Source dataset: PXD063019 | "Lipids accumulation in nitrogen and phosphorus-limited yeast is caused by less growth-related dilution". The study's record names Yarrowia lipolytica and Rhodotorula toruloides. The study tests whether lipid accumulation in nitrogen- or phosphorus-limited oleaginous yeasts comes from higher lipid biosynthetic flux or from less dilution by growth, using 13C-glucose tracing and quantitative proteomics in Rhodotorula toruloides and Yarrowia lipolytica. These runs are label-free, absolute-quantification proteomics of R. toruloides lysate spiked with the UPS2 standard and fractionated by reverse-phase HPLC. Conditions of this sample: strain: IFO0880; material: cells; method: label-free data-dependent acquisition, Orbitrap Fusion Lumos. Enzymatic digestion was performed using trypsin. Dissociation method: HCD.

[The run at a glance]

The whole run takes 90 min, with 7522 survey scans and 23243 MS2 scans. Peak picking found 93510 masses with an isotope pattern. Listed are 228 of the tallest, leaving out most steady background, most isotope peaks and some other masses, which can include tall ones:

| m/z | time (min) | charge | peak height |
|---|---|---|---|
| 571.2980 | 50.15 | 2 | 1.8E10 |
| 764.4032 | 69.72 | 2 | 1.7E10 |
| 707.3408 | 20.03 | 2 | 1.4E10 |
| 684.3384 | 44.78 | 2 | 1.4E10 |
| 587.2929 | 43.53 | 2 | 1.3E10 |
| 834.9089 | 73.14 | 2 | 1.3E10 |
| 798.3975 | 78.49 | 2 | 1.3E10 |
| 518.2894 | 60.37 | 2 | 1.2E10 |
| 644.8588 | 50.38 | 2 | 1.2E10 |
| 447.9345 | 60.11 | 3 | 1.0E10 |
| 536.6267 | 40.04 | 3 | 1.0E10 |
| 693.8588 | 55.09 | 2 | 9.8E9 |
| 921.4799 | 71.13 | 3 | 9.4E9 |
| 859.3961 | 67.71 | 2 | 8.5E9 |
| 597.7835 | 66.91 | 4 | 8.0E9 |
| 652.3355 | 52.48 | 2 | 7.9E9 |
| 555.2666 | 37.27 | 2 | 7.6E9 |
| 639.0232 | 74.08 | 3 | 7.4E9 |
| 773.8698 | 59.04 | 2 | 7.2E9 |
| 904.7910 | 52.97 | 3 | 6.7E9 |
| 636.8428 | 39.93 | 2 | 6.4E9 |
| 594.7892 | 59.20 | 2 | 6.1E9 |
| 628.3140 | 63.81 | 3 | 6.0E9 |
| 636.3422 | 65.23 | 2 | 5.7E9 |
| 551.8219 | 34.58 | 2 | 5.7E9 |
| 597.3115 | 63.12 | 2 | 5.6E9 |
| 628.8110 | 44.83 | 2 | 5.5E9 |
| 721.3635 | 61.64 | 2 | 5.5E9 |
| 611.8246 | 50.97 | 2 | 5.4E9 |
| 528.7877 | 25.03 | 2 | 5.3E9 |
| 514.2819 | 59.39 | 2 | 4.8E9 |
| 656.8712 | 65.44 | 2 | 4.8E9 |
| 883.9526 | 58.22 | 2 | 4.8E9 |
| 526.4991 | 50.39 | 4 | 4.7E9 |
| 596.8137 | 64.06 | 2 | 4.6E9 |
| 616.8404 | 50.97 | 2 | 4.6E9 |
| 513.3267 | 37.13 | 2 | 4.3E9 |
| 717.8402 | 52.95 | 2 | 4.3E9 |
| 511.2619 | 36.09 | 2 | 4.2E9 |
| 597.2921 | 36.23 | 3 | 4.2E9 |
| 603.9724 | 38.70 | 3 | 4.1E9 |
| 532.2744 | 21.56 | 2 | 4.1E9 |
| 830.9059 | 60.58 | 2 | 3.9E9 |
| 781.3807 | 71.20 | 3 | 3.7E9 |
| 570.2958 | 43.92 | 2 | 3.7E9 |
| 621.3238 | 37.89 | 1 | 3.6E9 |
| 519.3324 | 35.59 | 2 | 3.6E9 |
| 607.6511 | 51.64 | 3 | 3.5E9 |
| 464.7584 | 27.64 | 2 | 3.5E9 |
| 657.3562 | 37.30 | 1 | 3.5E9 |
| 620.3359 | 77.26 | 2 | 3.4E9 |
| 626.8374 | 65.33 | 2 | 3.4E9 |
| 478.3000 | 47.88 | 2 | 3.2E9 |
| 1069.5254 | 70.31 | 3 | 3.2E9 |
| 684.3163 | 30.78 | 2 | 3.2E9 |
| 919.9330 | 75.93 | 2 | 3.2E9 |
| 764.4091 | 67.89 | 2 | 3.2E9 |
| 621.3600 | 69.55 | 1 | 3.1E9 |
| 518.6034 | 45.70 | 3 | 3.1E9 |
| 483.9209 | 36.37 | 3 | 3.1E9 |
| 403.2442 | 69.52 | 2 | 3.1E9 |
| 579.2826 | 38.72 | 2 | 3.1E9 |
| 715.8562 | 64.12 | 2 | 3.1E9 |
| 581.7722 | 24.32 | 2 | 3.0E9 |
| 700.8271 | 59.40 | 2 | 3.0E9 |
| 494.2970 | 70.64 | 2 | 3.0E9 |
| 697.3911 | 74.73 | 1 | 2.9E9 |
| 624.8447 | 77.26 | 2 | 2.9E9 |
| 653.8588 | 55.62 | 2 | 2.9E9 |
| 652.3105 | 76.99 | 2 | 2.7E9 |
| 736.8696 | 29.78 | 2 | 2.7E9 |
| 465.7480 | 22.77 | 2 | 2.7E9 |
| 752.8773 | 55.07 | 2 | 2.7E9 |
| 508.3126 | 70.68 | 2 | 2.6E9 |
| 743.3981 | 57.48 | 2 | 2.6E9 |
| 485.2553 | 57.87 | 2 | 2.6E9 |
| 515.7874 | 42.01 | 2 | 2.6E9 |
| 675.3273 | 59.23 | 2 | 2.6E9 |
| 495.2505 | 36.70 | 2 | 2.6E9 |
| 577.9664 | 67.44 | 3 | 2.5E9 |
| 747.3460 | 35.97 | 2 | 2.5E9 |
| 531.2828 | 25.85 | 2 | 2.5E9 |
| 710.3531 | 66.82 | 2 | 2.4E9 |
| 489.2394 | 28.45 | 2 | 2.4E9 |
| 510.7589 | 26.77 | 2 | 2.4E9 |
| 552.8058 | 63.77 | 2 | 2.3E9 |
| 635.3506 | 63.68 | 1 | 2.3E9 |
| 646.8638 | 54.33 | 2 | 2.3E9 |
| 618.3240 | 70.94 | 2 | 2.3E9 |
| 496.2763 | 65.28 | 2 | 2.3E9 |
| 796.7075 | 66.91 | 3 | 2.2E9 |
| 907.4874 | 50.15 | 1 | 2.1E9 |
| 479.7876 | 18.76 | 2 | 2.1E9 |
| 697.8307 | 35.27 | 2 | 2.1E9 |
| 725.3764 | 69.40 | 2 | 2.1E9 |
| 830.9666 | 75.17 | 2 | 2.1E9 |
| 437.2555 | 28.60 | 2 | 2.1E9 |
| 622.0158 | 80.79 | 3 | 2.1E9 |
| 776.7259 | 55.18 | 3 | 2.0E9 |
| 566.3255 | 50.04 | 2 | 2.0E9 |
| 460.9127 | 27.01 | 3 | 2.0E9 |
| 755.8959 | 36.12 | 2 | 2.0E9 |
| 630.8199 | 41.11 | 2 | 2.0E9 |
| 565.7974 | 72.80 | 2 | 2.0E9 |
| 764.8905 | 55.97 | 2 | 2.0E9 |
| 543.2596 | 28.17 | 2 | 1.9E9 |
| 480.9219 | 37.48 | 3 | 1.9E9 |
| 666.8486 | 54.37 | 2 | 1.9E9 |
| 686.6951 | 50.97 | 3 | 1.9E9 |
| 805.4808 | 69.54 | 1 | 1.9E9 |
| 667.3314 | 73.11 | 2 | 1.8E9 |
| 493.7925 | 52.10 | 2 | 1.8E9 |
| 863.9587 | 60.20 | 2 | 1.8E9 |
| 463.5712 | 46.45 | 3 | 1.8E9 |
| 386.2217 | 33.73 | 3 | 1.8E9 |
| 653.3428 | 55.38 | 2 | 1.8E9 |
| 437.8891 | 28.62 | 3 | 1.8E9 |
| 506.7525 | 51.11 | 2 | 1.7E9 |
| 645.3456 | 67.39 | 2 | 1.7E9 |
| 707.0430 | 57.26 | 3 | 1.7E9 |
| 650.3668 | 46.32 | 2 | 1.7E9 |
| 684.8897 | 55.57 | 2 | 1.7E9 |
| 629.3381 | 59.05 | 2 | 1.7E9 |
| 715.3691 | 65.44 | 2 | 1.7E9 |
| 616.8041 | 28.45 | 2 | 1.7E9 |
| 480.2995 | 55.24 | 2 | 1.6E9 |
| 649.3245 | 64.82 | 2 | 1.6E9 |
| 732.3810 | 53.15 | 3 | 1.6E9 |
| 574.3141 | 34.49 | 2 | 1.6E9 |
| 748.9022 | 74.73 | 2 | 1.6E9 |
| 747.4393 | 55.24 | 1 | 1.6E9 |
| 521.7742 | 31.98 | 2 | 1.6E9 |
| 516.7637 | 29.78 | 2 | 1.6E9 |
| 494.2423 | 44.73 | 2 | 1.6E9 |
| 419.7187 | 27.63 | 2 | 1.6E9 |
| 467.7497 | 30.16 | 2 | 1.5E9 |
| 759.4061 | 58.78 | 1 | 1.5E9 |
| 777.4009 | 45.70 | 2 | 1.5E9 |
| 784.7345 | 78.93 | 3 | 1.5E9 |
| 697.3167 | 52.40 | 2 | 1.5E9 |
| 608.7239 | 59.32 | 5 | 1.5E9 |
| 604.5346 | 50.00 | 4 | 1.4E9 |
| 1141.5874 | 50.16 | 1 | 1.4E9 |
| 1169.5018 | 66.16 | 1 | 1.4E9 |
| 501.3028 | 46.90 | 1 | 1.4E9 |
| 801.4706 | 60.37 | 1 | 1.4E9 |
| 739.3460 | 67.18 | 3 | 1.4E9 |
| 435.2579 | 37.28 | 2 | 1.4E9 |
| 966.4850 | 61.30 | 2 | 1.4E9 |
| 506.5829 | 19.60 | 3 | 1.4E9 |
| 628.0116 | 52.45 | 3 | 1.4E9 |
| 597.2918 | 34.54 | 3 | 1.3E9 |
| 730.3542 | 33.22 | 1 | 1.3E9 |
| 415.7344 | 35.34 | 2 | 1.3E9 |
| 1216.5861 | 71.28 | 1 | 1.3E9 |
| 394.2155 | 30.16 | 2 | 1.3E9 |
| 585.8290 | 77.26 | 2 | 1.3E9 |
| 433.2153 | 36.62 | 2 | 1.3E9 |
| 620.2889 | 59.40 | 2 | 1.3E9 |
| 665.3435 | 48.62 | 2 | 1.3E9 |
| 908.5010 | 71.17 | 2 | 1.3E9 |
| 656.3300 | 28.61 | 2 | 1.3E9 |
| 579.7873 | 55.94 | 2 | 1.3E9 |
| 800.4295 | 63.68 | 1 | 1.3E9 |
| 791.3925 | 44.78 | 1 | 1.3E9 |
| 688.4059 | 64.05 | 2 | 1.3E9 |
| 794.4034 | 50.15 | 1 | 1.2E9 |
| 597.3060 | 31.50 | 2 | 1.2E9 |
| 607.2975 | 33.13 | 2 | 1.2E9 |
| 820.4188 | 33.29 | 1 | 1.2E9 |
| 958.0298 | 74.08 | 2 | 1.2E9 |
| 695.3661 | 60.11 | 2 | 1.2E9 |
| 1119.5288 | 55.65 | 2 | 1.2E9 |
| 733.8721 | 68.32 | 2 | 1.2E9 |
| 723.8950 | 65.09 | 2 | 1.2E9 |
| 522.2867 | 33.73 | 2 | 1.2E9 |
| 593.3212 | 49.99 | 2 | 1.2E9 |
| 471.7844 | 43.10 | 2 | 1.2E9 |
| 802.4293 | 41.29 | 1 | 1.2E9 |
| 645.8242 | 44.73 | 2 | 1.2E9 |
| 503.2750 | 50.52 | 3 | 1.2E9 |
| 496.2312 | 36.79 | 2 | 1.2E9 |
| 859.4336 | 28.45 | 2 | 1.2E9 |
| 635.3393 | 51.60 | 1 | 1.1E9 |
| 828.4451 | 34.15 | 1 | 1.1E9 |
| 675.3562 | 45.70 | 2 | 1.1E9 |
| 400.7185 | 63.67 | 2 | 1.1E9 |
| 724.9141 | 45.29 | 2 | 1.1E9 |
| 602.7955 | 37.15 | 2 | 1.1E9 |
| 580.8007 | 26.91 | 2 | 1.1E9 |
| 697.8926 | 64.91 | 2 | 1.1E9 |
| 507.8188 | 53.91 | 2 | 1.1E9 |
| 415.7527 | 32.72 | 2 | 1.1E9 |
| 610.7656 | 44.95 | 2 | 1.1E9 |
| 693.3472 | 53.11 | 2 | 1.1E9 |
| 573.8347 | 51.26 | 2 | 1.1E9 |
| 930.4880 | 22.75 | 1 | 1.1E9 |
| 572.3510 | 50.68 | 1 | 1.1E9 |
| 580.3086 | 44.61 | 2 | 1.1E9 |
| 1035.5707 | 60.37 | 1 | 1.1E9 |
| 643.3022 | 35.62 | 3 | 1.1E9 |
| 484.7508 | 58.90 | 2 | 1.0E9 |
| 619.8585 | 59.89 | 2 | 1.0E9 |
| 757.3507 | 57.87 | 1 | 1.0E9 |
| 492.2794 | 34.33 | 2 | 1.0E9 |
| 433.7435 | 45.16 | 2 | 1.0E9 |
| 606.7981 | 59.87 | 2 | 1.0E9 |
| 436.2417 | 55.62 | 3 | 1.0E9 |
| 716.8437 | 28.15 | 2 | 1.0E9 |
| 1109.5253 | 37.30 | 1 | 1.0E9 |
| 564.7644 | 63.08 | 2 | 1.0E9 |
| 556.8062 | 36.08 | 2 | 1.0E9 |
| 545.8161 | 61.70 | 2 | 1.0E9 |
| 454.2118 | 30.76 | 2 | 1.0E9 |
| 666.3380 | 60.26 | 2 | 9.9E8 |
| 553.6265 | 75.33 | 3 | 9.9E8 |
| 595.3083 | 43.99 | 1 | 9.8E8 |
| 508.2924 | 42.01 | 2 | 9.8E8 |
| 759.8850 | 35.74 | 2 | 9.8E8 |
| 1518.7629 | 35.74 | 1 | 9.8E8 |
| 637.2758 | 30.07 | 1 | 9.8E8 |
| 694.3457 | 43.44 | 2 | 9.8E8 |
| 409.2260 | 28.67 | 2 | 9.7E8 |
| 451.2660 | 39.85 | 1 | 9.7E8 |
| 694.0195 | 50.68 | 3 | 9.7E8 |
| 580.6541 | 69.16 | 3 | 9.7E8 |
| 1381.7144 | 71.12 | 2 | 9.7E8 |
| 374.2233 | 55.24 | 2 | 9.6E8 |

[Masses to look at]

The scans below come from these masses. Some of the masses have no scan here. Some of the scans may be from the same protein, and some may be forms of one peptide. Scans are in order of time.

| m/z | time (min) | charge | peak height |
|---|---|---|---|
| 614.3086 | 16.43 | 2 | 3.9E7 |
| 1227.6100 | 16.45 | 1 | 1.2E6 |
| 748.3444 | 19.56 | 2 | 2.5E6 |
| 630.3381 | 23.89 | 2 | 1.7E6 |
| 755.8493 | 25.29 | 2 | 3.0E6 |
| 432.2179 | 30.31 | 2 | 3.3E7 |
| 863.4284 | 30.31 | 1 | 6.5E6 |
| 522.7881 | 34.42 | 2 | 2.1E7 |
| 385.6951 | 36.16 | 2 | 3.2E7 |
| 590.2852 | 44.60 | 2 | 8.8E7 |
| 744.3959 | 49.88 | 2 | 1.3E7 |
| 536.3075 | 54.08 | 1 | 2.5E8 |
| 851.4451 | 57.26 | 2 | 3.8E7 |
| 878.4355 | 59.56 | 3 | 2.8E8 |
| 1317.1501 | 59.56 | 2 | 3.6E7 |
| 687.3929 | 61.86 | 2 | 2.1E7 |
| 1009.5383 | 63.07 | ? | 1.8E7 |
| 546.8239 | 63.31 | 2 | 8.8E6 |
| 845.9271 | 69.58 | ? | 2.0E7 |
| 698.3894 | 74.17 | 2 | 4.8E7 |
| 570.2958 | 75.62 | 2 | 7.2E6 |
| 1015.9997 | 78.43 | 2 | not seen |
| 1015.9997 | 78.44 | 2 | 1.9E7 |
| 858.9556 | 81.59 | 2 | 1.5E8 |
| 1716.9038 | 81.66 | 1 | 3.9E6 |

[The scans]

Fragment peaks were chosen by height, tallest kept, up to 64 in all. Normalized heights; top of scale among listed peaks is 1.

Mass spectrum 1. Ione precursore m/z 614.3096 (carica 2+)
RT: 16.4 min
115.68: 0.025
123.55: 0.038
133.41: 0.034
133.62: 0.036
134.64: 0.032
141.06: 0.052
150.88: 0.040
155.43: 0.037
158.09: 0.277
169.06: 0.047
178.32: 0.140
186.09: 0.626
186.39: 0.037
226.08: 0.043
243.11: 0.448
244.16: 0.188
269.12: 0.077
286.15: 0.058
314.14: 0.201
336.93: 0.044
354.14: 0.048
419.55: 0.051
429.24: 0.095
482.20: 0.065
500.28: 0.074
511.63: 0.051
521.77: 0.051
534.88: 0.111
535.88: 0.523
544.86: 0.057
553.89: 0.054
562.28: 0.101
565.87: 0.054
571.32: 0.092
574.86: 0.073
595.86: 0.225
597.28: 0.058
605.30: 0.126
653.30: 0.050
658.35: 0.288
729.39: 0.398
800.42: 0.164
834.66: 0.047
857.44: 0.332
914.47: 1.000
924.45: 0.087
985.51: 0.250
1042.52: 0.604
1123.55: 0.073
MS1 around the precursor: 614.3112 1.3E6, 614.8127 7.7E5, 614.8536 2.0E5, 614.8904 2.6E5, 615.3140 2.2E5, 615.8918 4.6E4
Proposed sequence: NAGAGGAASAAGGAPK
Estimated confidence: 99%
Assigned peaks: a2 (158.09); b2-NH3 (169.06); b2 (186.09); b3-NH3 (226.08); b3 (243.11); y2 (244.16); a4 (286.15); b4 (314.14); b5-NH3 (354.14); y5 (429.24); b7-NH3 (482.20); y6 (500.28); y14(2+) (521.77); y7 (571.32); precursor-H2O(2+) (605.30); y8 (658.35); y9 (729.39); y10 (800.42); y11 (857.44); y12 (914.47); y13 (985.51); y14 (1042.52)

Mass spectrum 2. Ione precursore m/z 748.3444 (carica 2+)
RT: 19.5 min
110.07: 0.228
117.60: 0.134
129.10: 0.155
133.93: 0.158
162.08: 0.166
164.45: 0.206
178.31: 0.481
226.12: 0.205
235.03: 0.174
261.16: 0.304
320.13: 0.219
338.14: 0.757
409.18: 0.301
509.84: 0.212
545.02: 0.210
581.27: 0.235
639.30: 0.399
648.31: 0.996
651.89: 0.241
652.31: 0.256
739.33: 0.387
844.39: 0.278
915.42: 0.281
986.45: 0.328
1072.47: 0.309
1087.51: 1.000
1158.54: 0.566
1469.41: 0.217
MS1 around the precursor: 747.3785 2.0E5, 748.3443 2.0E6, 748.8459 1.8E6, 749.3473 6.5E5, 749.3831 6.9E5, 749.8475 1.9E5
Proposed sequence: AEHATAAYQQ[+0.9840]YNK
Estimated confidence: 50%
Other contenders: AEHATAAYQ[+0.9840]QYNK (45%)
Assigned peaks for the first candidate: H immonium (110.07); y1-H2O (129.10); y2 (261.16); b3-H2O (320.13); b3 (338.14); b4 (409.18); b6 (581.27); y11-H2O(2+) (639.30); y11(2+) (648.31); b7 (652.31); precursor-H2O(2+) (739.33); y6 (844.39); y7 (915.42); y8 (986.45); b10 (1072.47); y9 (1087.51); y10 (1158.54)

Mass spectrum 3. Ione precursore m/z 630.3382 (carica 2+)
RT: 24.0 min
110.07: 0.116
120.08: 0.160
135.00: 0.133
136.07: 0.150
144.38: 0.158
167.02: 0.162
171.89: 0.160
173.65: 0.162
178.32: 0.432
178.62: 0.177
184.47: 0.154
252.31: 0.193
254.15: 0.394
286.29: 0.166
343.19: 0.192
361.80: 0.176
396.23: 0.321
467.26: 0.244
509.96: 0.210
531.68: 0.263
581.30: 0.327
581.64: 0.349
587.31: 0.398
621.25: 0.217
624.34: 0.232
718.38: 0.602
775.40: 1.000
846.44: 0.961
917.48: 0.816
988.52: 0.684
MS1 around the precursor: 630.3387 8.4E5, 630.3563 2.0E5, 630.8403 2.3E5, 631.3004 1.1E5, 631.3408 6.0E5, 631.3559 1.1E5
Proposed sequence: ATVAAAGGSAVQTR
Estimated confidence: 90%
Assigned peaks: b3-H2O (254.15); b4 (343.19); b5-H2O (396.23); b6-H2O (467.26); b8-H2O (581.30); y7 (718.38); y8 (775.40); y9 (846.44); y10 (917.48); y11 (988.52)

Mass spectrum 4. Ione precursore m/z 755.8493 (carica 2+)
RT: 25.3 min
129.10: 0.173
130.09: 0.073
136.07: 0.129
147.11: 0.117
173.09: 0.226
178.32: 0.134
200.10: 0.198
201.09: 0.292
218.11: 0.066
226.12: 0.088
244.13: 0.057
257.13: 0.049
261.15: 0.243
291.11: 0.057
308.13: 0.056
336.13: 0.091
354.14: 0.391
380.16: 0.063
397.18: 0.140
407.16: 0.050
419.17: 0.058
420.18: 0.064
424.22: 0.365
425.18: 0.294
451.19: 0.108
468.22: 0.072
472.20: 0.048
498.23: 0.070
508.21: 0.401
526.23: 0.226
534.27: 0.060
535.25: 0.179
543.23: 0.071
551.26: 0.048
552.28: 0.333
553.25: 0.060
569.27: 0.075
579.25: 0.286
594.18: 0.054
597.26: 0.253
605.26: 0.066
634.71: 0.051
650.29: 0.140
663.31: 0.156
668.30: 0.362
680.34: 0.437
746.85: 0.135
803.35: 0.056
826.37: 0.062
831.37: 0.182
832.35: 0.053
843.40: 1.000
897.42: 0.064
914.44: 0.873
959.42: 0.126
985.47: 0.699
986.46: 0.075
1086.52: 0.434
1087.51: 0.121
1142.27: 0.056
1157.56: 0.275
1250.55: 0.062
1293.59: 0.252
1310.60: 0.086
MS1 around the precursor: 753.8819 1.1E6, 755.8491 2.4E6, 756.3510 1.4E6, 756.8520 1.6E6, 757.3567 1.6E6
Proposed sequence: AEH[+15.9949]ATAAYQQYNK
Estimated confidence: 90%
Assigned peaks: y1-H2O (129.10); y1-NH3 (130.09); Y immonium (136.07); y1 (147.11); a2 (173.09); b2 (201.09); y2-NH3 (244.13); int. QQ (257.13); y2 (261.15); b3-H2O (336.13); b3 (354.14); a4 (397.18); b4-H2O (407.16); int. YQQ (420.18); y3 (424.22); b4 (425.18); a5 (498.23); b5-H2O (508.21); b5 (526.23); y4-H2O (534.27); y4-NH3 (535.25); y4 (552.28); a6 (569.27); b6-H2O (579.25); b6 (597.26); b7-H2O (650.29); y5-NH3 (663.31); b7 (668.30); y5 (680.34); precursor-H2O(2+) (746.85); y6-NH3 (826.37); b8 (831.37); y6 (843.40); y7 (914.44); b9 (959.42); y8 (985.47); y9 (1086.52); y10 (1157.56); b11 (1250.55); y11-NH3 (1293.59); y11 (1310.60)

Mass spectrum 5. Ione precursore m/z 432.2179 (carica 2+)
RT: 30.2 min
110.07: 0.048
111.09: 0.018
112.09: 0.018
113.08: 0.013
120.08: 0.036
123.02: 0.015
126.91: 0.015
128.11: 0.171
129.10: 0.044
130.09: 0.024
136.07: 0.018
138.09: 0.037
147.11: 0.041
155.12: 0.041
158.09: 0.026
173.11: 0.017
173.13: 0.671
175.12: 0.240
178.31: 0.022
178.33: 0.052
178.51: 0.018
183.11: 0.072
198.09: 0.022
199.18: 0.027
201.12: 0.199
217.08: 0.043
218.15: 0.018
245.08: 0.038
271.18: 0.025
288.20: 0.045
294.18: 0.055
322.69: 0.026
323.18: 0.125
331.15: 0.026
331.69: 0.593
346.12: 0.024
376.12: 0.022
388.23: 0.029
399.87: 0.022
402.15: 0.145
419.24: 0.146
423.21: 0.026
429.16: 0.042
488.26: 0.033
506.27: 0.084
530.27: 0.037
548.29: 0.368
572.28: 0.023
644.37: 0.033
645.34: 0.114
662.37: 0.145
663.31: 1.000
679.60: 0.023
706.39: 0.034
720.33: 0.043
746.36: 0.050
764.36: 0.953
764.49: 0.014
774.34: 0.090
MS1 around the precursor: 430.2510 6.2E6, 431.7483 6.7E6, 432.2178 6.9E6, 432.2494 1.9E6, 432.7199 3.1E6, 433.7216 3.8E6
Proposed sequence: VTDEMLR
Estimated confidence: 99%
Assigned peaks: R-NH3 immonium (112.09); y1-NH3 (158.09); a2 (173.13); y1 (175.12); b2-H2O (183.11); b2 (201.12); int. TD (217.08); int. DE (245.08); y2-NH3 (271.18); y2 (288.20); int. TDE (346.12); int. DEM (376.12); y3 (419.24); precursor-H2O(2+) (423.21); y4-H2O (530.27); y4 (548.29); y5 (663.31); y6 (764.36)

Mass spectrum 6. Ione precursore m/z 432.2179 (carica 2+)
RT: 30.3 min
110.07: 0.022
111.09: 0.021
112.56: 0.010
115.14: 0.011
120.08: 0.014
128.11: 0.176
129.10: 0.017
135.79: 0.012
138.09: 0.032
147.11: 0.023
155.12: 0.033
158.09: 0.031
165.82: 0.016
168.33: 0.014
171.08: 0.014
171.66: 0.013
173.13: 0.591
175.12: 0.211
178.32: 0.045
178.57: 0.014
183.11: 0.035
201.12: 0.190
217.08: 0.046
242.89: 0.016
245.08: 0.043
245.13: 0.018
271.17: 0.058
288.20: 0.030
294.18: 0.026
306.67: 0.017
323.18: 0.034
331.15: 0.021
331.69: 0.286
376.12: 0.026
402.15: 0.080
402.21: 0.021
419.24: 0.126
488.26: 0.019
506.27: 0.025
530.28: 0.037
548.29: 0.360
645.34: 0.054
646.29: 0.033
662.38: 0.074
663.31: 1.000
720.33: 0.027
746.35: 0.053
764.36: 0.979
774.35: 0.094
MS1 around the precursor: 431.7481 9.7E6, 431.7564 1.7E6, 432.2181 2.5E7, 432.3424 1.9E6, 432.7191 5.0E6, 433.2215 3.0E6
The same precursor as scan 5 and at about the same time. Recurring here: scan 5's b2, y1, y2, y3, y4, y5 and y6.
Proposed sequence: VTDEMLR
Estimated confidence: 99%
Assigned peaks: y1-NH3 (158.09); a2 (173.13); y1 (175.12); b2-H2O (183.11); b2 (201.12); int. TD (217.08); int. DE (245.08); int. ML (245.13); y2-NH3 (271.17); y2 (288.20); int. DEM (376.12); y3 (419.24); y4-H2O (530.28); y4 (548.29); y5-NH3 (646.29); y5 (663.31); y6-H2O (746.35); y6 (764.36)

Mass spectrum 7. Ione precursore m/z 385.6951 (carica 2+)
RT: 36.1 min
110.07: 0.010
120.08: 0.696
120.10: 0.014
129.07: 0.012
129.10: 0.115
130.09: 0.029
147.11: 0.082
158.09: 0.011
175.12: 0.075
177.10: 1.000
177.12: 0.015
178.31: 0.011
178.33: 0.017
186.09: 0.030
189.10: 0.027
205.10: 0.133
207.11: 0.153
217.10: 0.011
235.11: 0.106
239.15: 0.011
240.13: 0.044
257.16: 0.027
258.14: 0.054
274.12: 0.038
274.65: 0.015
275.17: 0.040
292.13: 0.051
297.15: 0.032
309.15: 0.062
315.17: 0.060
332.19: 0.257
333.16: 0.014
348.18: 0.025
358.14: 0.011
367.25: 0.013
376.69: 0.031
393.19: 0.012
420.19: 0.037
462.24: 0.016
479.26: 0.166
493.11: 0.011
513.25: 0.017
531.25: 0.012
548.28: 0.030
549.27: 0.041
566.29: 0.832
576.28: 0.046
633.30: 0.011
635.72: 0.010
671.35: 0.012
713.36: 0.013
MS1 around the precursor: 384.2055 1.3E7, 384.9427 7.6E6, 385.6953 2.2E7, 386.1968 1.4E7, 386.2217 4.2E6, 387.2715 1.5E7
Proposed sequence: GFSFGQK
Estimated confidence: 99%
Assigned peaks: F immonium (120.08); y1-H2O (129.10); y1-NH3 (130.09); y1 (147.11); int. GQ-CO (158.09); a2 (177.10); int. GQ (186.09); b2 (205.10); int. FS-CO (207.11); int. FS-H2O (217.10); int. FS (235.11); y4(2+) (240.13); y2-H2O (257.16); y2-NH3 (258.14); b3-H2O (274.12); y5-H2O(2+) (274.65); y2 (275.17); b3 (292.13); y3-NH3 (315.17); y3 (332.19); int. FGQ (333.16); y6-H2O(2+) (348.18); precursor-H2O(2+) (376.69); int. SFGQ (420.19); y4-NH3 (462.24); y4 (479.26); y5-H2O (548.28); y5-NH3 (549.27); y5 (566.29); y6 (713.36)

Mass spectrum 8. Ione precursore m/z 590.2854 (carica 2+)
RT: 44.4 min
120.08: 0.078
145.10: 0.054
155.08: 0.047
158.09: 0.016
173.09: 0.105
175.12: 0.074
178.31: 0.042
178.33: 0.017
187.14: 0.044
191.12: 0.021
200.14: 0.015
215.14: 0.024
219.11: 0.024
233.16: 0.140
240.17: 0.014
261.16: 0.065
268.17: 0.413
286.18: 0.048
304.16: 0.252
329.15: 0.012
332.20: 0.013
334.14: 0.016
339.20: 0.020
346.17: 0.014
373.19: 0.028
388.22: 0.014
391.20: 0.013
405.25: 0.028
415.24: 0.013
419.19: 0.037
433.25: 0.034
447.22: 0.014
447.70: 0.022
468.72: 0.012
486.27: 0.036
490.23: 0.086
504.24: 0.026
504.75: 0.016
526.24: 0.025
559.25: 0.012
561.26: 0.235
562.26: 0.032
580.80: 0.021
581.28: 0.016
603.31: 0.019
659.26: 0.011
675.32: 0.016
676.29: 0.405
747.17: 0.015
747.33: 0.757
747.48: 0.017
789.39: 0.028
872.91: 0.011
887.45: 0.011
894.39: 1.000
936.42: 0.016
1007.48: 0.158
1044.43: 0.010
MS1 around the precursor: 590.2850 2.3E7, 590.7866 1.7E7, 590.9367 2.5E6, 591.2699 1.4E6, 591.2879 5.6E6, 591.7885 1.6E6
Proposed sequence: ATIFADAADER
Estimated confidence: 99%
Assigned peaks: F immonium (120.08); a2 (145.10); b2-H2O (155.08); y1-NH3 (158.09); b2 (173.09); y1 (175.12); int. TI-CO (187.14); int. FA-CO (191.12); int. TI (215.14); int. FA (219.11); int. IF-CO (233.16); int. IF (261.16); b3-H2O (268.17); b3 (286.18); y2 (304.16); int. ADAA (329.15); int. IFA (332.20); int. FAD (334.14); a4 (405.25); b4-H2O (415.24); y3 (419.19); b4 (433.25); int. IFAD (447.22); y8(2+) (447.70); b5-H2O (486.27); y4 (490.23); y9(2+) (504.24); y5 (561.26); precursor-H2O(2+) (581.28); y6-NH3 (659.26); y6 (676.29); y7 (747.33); y8 (894.39); y9 (1007.48)

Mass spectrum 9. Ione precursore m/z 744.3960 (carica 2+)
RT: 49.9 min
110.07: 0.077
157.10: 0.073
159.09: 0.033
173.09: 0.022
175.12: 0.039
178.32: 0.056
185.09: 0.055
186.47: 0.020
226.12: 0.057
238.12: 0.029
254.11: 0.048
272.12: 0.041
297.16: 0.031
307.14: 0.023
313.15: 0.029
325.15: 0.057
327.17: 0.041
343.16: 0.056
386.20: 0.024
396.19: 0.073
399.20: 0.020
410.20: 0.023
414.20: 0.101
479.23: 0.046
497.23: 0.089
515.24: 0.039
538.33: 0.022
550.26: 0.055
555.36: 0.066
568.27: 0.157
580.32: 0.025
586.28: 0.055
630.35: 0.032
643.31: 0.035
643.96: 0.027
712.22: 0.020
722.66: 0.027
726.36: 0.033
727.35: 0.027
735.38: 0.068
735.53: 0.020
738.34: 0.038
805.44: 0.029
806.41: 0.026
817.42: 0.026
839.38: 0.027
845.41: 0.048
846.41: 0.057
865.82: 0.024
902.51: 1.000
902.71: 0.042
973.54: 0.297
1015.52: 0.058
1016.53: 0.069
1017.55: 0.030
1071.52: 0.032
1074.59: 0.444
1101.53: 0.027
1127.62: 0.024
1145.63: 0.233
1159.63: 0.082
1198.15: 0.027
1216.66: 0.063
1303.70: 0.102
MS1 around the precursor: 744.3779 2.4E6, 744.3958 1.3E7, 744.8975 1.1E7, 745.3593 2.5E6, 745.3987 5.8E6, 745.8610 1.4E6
Proposed sequence: SPSAATAPSYPVALR
Estimated confidence: 99%
Assigned peaks: a2 (157.10); int. AT (173.09); y1 (175.12); b2 (185.09); b3-H2O (254.11); b3 (272.12); b4-H2O (325.15); int. PSAA (327.17); b4 (343.16); a5 (386.20); b5-H2O (396.19); b5 (414.20); b6-H2O (497.23); b6 (515.24); y5-NH3 (538.33); y5 (555.36); b7-H2O (568.27); b7 (586.28); precursor-H2O(2+) (735.38); y7 (805.44); y8 (902.51); y9 (973.54); y10 (1074.59); y11-H2O (1127.62); y11 (1145.63); y12 (1216.66); y13 (1303.70)

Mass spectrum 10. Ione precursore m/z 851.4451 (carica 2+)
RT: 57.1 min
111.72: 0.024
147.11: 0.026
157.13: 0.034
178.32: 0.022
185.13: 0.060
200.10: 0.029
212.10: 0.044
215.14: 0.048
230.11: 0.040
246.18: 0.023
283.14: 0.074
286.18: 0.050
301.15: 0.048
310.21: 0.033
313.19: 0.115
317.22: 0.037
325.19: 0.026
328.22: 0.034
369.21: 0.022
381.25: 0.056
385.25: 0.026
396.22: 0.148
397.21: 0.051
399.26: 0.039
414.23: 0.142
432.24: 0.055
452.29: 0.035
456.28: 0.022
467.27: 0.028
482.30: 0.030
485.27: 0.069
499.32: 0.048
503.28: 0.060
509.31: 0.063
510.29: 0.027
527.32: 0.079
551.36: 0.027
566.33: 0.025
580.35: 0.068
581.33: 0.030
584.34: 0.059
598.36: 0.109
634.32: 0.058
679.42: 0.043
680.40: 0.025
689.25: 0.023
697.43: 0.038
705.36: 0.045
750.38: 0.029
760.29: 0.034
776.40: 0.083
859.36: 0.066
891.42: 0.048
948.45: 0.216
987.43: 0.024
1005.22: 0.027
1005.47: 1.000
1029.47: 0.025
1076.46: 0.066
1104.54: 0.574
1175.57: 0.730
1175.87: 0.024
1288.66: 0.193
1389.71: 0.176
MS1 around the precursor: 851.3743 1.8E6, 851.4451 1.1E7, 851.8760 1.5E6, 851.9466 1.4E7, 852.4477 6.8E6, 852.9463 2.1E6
Proposed sequence: IAQTLAVGGDAAMADAVK
Estimated confidence: 99%
Assigned peaks: y1 (147.11); a2 (157.13); b2 (185.13); int. AQ (200.10); int. QT-H2O (212.10); int. TL (215.14); int. QT (230.11); y2 (246.18); int. AQT-H2O (283.14); int. TLA (286.18); int. AQT (301.15); b3 (313.19); y3 (317.22); int. TLAV (385.25); b4-H2O (396.22); b4-NH3 (397.21); b4 (414.23); y4 (432.24); y5-H2O (485.27); a5 (499.32); y5 (503.28); b5-H2O (509.31); b5-NH3 (510.29); b5 (527.32); b6-H2O (580.35); b6-NH3 (581.33); b6 (598.36); y6 (634.32); b7-H2O (679.42); b7-NH3 (680.40); b7 (697.43); y7 (705.36); y16-H2O(2+) (750.38); y8 (776.40); y9 (891.42); y10 (948.45); y11 (1005.47); y12 (1104.54); y13 (1175.57); y14 (1288.66); y15 (1389.71)

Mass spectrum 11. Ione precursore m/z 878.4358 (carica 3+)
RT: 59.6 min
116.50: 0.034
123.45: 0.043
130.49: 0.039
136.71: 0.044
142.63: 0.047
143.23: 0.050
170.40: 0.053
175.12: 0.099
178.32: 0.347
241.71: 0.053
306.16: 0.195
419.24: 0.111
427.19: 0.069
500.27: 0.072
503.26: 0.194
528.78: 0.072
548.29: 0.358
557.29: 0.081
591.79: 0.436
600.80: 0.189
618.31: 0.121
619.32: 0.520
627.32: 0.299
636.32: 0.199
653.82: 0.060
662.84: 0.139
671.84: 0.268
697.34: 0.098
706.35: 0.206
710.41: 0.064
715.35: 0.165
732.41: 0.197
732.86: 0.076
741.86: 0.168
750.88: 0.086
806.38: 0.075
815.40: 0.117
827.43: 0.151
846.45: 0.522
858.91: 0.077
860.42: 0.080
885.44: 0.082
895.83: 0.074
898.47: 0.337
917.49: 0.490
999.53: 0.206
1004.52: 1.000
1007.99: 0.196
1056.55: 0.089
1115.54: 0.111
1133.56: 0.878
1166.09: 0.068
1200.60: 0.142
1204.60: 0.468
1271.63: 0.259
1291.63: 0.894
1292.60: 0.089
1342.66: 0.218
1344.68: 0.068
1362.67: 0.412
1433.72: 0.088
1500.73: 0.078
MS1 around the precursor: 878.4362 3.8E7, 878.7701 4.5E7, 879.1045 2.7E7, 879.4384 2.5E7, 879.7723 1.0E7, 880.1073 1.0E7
Proposed sequence: TSGTRPGGIATGGSAASAESANLAEIMR
Estimated confidence: 99%
Assigned peaks: y1 (175.12); y2 (306.16); y3 (419.24); b11(2+) (500.27); b5 (503.26); b12(2+) (528.78); y4 (548.29); b13(2+) (557.29); b14-H2O(2+) (591.79); b14(2+) (600.80); y5 (619.32); b15-H2O(2+) (627.32); b15(2+) (636.32); b16-H2O(2+) (662.84); b16(2+) (671.84); b17-H2O(2+) (706.35); b17(2+) (715.35); y6 (732.41); b18-H2O(2+) (741.86); b18(2+) (750.88); b19-H2O(2+) (806.38); b19(2+) (815.40); b9 (827.43); y7 (846.45); b20(2+) (858.91); b10 (898.47); y8 (917.49); b11 (999.53); y9 (1004.52); b23(2+) (1007.99); b12 (1056.55); y10-H2O (1115.54); y10 (1133.56); b14 (1200.60); y11 (1204.60); b15 (1271.63); y12 (1291.63); b16 (1342.66); y13 (1362.67); y14 (1433.72); b18 (1500.73)

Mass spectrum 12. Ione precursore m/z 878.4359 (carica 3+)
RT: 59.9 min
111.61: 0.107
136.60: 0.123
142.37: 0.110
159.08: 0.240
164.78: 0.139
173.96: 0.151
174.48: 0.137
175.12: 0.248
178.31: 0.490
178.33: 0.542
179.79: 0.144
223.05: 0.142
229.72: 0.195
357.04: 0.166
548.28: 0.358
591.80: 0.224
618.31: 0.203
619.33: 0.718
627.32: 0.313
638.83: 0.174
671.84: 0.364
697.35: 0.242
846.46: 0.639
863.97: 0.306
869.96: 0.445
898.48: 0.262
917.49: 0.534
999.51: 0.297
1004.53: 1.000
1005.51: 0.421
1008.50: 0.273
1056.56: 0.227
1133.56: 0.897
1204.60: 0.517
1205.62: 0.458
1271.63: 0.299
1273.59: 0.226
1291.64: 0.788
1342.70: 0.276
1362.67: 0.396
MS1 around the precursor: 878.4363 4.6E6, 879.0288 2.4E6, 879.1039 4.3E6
The same precursor as scan 11 and at about the same time. Shared peaks include that scan's y5, y7, y8, y9, y10, y11, y12 and y13.
Proposed sequence: TSGTRPGGIATGGSAASAESANLAEIMR
Estimated confidence: 90%
Assigned peaks: int. GT (159.08); y1 (175.12); y4 (548.28); b14-H2O(2+) (591.80); y5 (619.33); b15-H2O(2+) (627.32); b16(2+) (671.84); y7 (846.46); b10 (898.48); y8 (917.49); b11 (999.51); y9 (1004.53); y22-H2O(2+) (1008.50); b12 (1056.56); y10 (1133.56); y11 (1204.60); b15 (1271.63); y12 (1291.64); y13 (1362.67)

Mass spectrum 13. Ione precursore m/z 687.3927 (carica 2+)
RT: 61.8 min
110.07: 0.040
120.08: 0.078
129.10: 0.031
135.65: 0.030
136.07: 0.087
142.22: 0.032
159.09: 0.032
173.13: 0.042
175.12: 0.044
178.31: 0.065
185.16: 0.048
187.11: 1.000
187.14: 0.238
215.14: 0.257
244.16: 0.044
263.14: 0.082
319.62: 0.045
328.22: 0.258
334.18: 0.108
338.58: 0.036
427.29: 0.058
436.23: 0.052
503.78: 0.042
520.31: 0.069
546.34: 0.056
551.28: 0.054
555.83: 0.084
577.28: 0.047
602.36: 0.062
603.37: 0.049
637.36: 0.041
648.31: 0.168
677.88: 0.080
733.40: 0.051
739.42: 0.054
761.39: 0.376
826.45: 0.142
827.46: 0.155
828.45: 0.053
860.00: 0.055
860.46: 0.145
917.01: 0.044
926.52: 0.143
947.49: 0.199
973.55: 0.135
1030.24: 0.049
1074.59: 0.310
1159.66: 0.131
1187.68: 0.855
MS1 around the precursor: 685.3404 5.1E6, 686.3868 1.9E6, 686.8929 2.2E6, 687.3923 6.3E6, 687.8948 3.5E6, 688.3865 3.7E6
Proposed sequence: TIIVPVEHNAIPA
Estimated confidence: 70%
Assigned peaks: H immonium (110.07); y2 (187.11); a2 (187.14); b2 (215.14); b3 (328.22); b4 (427.29); int. HNAI (436.23); int. PVEHNA (648.31); y9 (947.49); b10 (1074.59); b11 (1187.68)

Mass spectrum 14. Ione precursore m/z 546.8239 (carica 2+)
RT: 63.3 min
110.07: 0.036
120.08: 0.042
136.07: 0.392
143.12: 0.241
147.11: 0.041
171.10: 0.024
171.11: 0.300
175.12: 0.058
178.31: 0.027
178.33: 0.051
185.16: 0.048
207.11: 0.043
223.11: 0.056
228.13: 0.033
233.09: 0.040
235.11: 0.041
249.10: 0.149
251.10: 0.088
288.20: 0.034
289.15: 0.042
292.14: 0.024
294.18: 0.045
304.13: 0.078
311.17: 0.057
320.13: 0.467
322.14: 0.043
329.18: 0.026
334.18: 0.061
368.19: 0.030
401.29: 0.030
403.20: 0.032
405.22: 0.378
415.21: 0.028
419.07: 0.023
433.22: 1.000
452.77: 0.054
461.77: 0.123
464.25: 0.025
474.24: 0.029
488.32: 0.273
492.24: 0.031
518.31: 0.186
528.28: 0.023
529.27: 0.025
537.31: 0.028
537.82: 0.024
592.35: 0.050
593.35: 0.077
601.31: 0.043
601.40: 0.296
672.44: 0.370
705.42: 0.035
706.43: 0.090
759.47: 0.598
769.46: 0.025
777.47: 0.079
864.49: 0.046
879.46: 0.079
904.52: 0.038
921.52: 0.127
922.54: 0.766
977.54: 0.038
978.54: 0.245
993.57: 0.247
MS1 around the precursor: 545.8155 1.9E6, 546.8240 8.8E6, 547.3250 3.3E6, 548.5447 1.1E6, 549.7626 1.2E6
Proposed sequence: VAYSAISILR
Estimated confidence: 85%
Other contenders: VAYSALSILR (10%)
Assigned peaks for the first candidate: Y immonium (136.07); a2 (143.12); b2 (171.11); y1 (175.12); int. AY-CO (207.11); int. YS-CO (223.11); int. YS-H2O (233.09); int. AY (235.11); int. YS (251.10); y2 (288.20); int. AYS-H2O (304.13); int. AYS (322.14); b3 (334.18); y3 (401.29); b4-H2O (403.20); y8-H2O(2+) (452.77); y8(2+) (461.77); a5 (464.25); b5-H2O (474.24); y4 (488.32); b5 (492.24); precursor-H2O(2+) (537.82); y5 (601.40); y6 (672.44); y7 (759.47); y8-H2O (904.52); y8 (922.54); y9 (993.57)
Another precursor seems to contribute: LGGSALAQVFK, 2+, precursor 545.82. Ions: y1 (147.11); b3 (228.13); y2 (294.18); y5 (592.35); y6 (705.42); y10 (977.54)

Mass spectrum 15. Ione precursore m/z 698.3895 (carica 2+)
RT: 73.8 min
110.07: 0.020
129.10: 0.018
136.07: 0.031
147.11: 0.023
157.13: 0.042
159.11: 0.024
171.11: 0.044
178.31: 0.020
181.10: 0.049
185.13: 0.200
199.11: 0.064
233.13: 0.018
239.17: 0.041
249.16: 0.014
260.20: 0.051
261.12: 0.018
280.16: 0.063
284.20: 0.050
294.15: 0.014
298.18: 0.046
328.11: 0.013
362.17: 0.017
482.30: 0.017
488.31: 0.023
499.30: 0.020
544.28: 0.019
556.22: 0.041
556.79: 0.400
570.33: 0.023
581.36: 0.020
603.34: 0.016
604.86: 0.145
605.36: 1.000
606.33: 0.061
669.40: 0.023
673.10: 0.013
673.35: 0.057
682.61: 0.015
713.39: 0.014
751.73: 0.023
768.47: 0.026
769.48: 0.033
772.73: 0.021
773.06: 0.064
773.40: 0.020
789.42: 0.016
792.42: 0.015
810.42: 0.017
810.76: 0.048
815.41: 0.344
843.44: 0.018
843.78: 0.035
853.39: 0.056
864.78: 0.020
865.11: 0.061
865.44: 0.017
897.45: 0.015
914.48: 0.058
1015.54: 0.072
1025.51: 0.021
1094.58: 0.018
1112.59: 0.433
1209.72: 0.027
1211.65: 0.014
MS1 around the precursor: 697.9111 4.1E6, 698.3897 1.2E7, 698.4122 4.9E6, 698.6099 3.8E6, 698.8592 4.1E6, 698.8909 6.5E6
Proposed sequence: LAVPTVPDDLDLK
Estimated confidence: 99%
Assigned peaks: y1-H2O (129.10); y1 (147.11); a2 (157.13); int. AV (171.11); int. PT-H2O (181.10); b2 (185.13); int. PT (199.11); y2 (260.20); int. VPT-H2O (280.16); b3 (284.20); int. VPT (298.18); int. PDD (328.11); b5 (482.30); y4 (488.31); int. PDDLD (556.22); y10(2+) (556.79); b6 (581.36); y5 (603.34); y11(2+) (606.33); y7 (815.41); y8-NH3 (897.45); y8 (914.48); y9 (1015.54); y10-H2O (1094.58); y10 (1112.59); y11 (1211.65)
Another precursor seems to contribute: SVPPFVVVAGVPAR, 2+, precursor 697.91. Ions: y5 (499.30); y6 (570.33); y7 (669.40); y8 (768.47)

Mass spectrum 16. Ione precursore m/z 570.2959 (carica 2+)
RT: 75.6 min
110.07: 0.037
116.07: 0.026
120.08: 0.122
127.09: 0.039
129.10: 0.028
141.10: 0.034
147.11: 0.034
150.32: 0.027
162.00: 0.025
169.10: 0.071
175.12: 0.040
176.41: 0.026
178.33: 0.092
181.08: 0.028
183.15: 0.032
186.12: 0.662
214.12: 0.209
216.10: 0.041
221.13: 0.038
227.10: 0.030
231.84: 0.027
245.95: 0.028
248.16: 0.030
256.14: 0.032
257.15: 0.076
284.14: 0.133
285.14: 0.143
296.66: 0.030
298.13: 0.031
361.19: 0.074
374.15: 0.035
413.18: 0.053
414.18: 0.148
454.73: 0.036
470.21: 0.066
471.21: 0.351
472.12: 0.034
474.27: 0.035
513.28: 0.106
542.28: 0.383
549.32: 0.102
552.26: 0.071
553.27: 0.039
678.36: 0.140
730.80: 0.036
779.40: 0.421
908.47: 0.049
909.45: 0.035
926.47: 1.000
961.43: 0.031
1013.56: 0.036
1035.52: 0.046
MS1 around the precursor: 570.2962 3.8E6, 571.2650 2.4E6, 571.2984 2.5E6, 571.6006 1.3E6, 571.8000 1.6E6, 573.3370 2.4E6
Proposed sequence: NVFTEFLNR
Estimated confidence: 95%
Assigned peaks: F immonium (120.08); y1 (175.12); a2 (186.12); b2 (214.12); b3 (361.19); y7-H2O(2+) (454.73); y8(2+) (513.28); y4 (549.32); y5 (678.36); y6 (779.40); y7-H2O (908.47); y7-NH3 (909.45); y7 (926.47)

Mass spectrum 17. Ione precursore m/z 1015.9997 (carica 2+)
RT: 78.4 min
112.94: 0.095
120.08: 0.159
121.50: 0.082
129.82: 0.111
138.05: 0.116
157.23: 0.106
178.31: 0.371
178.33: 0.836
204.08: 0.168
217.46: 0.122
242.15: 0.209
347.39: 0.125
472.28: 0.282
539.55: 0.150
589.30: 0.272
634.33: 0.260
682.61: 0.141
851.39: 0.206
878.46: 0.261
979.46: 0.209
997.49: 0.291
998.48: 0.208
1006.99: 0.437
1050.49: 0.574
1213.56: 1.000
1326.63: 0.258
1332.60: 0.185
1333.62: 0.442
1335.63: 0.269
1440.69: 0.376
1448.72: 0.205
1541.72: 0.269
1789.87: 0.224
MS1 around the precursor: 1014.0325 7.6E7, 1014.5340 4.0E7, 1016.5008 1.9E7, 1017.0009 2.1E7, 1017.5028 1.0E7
Proposed sequence: QLTFTNLYAQFDQGQTR
Estimated confidence: 99%
Assigned peaks: F immonium (120.08); b2 (242.15); y5 (589.30); y7 (851.39); y8 (979.46); precursor-H2O(2+) (1006.99); y9 (1050.49); y10 (1213.56); y11 (1326.63); y12 (1440.69); y13 (1541.72); y15 (1789.87)

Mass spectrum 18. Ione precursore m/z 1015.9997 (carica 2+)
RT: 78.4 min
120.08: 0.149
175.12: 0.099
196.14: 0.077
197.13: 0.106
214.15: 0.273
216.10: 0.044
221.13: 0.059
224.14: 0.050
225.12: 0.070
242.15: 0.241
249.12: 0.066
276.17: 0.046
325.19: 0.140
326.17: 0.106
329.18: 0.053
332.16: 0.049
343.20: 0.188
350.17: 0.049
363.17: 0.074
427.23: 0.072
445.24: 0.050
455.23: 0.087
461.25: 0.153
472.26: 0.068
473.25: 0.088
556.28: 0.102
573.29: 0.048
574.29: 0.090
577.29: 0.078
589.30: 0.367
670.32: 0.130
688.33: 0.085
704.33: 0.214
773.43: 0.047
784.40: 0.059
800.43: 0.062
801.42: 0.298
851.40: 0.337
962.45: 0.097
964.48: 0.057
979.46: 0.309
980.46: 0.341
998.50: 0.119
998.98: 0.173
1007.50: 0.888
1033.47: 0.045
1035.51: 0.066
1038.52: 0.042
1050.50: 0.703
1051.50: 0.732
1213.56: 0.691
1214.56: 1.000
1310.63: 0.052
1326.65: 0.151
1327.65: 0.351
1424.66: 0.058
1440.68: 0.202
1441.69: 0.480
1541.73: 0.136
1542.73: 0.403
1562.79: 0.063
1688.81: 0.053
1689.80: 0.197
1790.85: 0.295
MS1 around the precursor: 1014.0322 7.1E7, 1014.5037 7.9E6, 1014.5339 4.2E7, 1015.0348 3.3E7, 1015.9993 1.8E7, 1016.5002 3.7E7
The same precursor as scan 17 and at about the same time. Shared peaks include that scan's y5, y7, y8, y9, y10, y11, y12 and y13.
Proposed sequence: QLTFTNLYAQFDQGQTR
Estimated confidence: 99%
Assigned peaks: F immonium (120.08); y1 (175.12); a2 (214.15); int. TN (216.10); int. TF-CO (221.13); b2-H2O (224.14); b2-NH3 (225.12); b2 (242.15); int. TF (249.12); y2 (276.17); b3-H2O (325.19); b3-NH3 (326.17); int. TNL (329.18); b3 (343.20); int. FTN (363.17); y4 (461.25); b4-H2O (472.26); b5-H2O (573.29); b5-NH3 (574.29); y5 (589.30); b6-NH3 (688.33); y6 (704.33); b7-H2O (800.43); b7-NH3 (801.42); y7 (851.40); b8-NH3 (964.48); y8 (979.46); y8 iso1 (980.46); precursor-NH3(2+) (1007.50); y9-NH3 (1033.47); b9-NH3 (1035.51); y9 (1050.50); y9 iso1 (1051.50); y10 (1213.56); y10 iso1 (1214.56); b11-NH3 (1310.63); y11 (1326.65); b12-H2O (1424.66); y12 (1440.68); y13 (1541.73); y14 (1688.81)

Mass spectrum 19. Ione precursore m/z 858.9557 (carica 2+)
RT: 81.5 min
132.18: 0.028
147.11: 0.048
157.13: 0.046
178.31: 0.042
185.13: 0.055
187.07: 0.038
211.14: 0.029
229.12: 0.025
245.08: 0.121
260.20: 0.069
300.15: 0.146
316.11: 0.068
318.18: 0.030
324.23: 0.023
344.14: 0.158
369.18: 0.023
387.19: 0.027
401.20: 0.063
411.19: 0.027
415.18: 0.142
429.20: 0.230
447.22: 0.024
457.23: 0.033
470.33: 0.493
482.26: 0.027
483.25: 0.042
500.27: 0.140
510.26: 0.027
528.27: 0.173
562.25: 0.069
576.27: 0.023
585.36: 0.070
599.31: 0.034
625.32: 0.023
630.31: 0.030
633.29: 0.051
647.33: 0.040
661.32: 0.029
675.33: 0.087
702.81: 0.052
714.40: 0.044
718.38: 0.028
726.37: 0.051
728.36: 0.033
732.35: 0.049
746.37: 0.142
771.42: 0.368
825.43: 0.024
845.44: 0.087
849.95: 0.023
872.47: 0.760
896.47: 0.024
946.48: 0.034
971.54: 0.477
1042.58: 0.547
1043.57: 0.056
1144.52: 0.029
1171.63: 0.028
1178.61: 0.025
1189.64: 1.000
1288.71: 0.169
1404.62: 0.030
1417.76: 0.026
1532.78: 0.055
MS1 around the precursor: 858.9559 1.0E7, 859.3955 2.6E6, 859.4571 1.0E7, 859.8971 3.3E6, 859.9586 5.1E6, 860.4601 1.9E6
Proposed sequence: LADEVFAVTGEDPLLK
Estimated confidence: 99%
Assigned peaks: y1 (147.11); a2 (157.13); b2 (185.13); int. AD (187.07); int. PL (211.14); int. EV (229.12); int. DE (245.08); y2 (260.20); b3 (300.15); int. ADE (316.11); int. VFA (318.18); int. PLL (324.23); int. DEV (344.14); int. VTGE (387.19); a4 (401.20); b4-H2O (411.19); int. ADEV (415.18); b4 (429.20); int. EVFA (447.22); y4 (470.33); a5 (500.27); b5-H2O (510.26); b5 (528.27); y5 (585.36); b6 (675.33); y6 (714.40); a7 (718.38); b7-H2O (728.36); b7 (746.37); y7 (771.42); b8 (845.44); precursor-H2O(2+) (849.95); y8 (872.47); b9 (946.48); y9 (971.54); y10 (1042.58); y11-H2O (1171.63); y11 (1189.64); y12 (1288.71); y13 (1417.76); y14 (1532.78)

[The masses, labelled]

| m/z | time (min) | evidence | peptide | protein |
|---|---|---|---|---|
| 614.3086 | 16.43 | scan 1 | NAGAGGAASAAGGAPK | BY PROTMAP: gi|647396479|emb|CDR38723.1| RHTO0S03e12574g1_1 [Rhodosporidium toruloides] (A0A0K3CRI7) |
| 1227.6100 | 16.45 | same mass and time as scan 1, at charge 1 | NAGAGGAASAAGGAPK | BY PROTMAP: gi|647396479|emb|CDR38723.1| RHTO0S03e12574g1_1 [Rhodosporidium toruloides] (A0A0K3CRI7) |
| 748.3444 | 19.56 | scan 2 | AEHATAAYQQ[+0.9840]YNK (site uncertain) | BY PROTMAP: gi|647396479|emb|CDR38723.1| RHTO0S03e12574g1_1 [Rhodosporidium toruloides] (A0A0K3CRI7) |
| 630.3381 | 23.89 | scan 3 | ATVAAAGGSAVQTR | BY PROTMAP: gi|647396479|emb|CDR38723.1| RHTO0S03e12574g1_1 [Rhodosporidium toruloides] (A0A0K3CRI7) |
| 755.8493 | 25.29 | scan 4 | AEH[+15.9949]ATAAYQQYNK | BY PROTMAP: gi|647396479|emb|CDR38723.1| RHTO0S03e12574g1_1 [Rhodosporidium toruloides] (A0A0K3CRI7) |
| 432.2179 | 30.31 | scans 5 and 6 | VTDEMLR | Poly(A) polymerase (A0A0K3CPF2) |
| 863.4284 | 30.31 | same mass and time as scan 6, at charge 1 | VTDEMLR | Poly(A) polymerase (A0A0K3CPF2) |
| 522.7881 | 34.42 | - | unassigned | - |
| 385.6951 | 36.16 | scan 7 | GFSFGQK | Mitochondrial protein Pet127-domain containing protein (A0A0K3CIE5) |
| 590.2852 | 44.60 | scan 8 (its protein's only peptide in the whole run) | ATIFADAADER | Negative transcriptional regulator family protein (A0A0K3CL58) (rests on one peptide) |
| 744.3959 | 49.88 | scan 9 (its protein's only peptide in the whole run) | SPSAATAPSYPVALR | Shugoshin C-terminal domain-containing protein (A0A2T0A7A7) (rests on one peptide) |
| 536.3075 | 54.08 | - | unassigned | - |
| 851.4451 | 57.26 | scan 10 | IAQTLAVGGDAAMADAVK | Mitochondrial protein Pet127-domain containing protein (A0A0K3CIE5) |
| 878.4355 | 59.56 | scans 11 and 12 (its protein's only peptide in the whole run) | TSGTRPGGIATGGSAASAESANLAEIMR | Golgi phosphoprotein 3 family protein (A0A511KIX2) (rests on one peptide) |
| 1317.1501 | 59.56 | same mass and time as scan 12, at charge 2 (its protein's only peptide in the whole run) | TSGTRPGGIATGGSAASAESANLAEIMR | Golgi phosphoprotein 3 family protein (A0A511KIX2) (rests on one peptide) |
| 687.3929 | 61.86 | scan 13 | TIIVPVEHNAIPA (uncertain) | Citrate synthase (A0A0K3C642), if the peptide is right |
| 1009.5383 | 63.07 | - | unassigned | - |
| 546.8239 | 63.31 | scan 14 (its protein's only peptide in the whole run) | VAYSAISILR | tRNA-specific adenosine deaminase 1 (A0A0K3CNV2) (rests on one peptide) |
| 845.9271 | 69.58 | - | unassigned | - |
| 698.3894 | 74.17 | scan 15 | LAVPTVPDDLDLK | Poly(A) polymerase (A0A0K3CPF2) |
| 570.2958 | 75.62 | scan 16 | NVFTEFLNR | Mitochondrial protein Pet127-domain containing protein (A0A0K3CIE5) |
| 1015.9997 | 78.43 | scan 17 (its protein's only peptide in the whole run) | QLTFTNLYAQFDQGQTR | Membrane protein (A0A0K3CKI4) (rests on one peptide) |
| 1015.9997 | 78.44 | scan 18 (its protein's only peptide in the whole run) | QLTFTNLYAQFDQGQTR | Membrane protein (A0A0K3CKI4) (rests on one peptide) |
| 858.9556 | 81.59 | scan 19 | LADEVFAVTGEDPLLK | Citrate synthase (A0A0K3C642) |
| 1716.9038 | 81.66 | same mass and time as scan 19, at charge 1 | LADEVFAVTGEDPLLK | Citrate synthase (A0A0K3C642) |

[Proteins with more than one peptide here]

- Scans 1, 2, 3 and 4: 3 peptides of BY PROTMAP: gi|647396479|emb|CDR38723.1| RHTO0S03e12574g1_1 [Rhodosporidium toruloides] (FGENESH: predicted gene_17.26, A0A0K3CRI7). These scans cover residues 30-45, 112-124 and 171-184 of its 240 residues.
- Scans 5, 6 and 15: 2 peptides of Poly(A) polymerase (FGENESH: predicted gene_9.278, A0A0K3CPF2). These scans cover residues 159-171 and 192-198 of its 703 residues.
- Scans 7, 10 and 16: 3 peptides of Mitochondrial protein Pet127-domain containing protein (FGENESH: predicted gene_5.397, A0A0K3CIE5). These scans cover residues 342-359, 561-567 and 870-878 of its 1017 residues.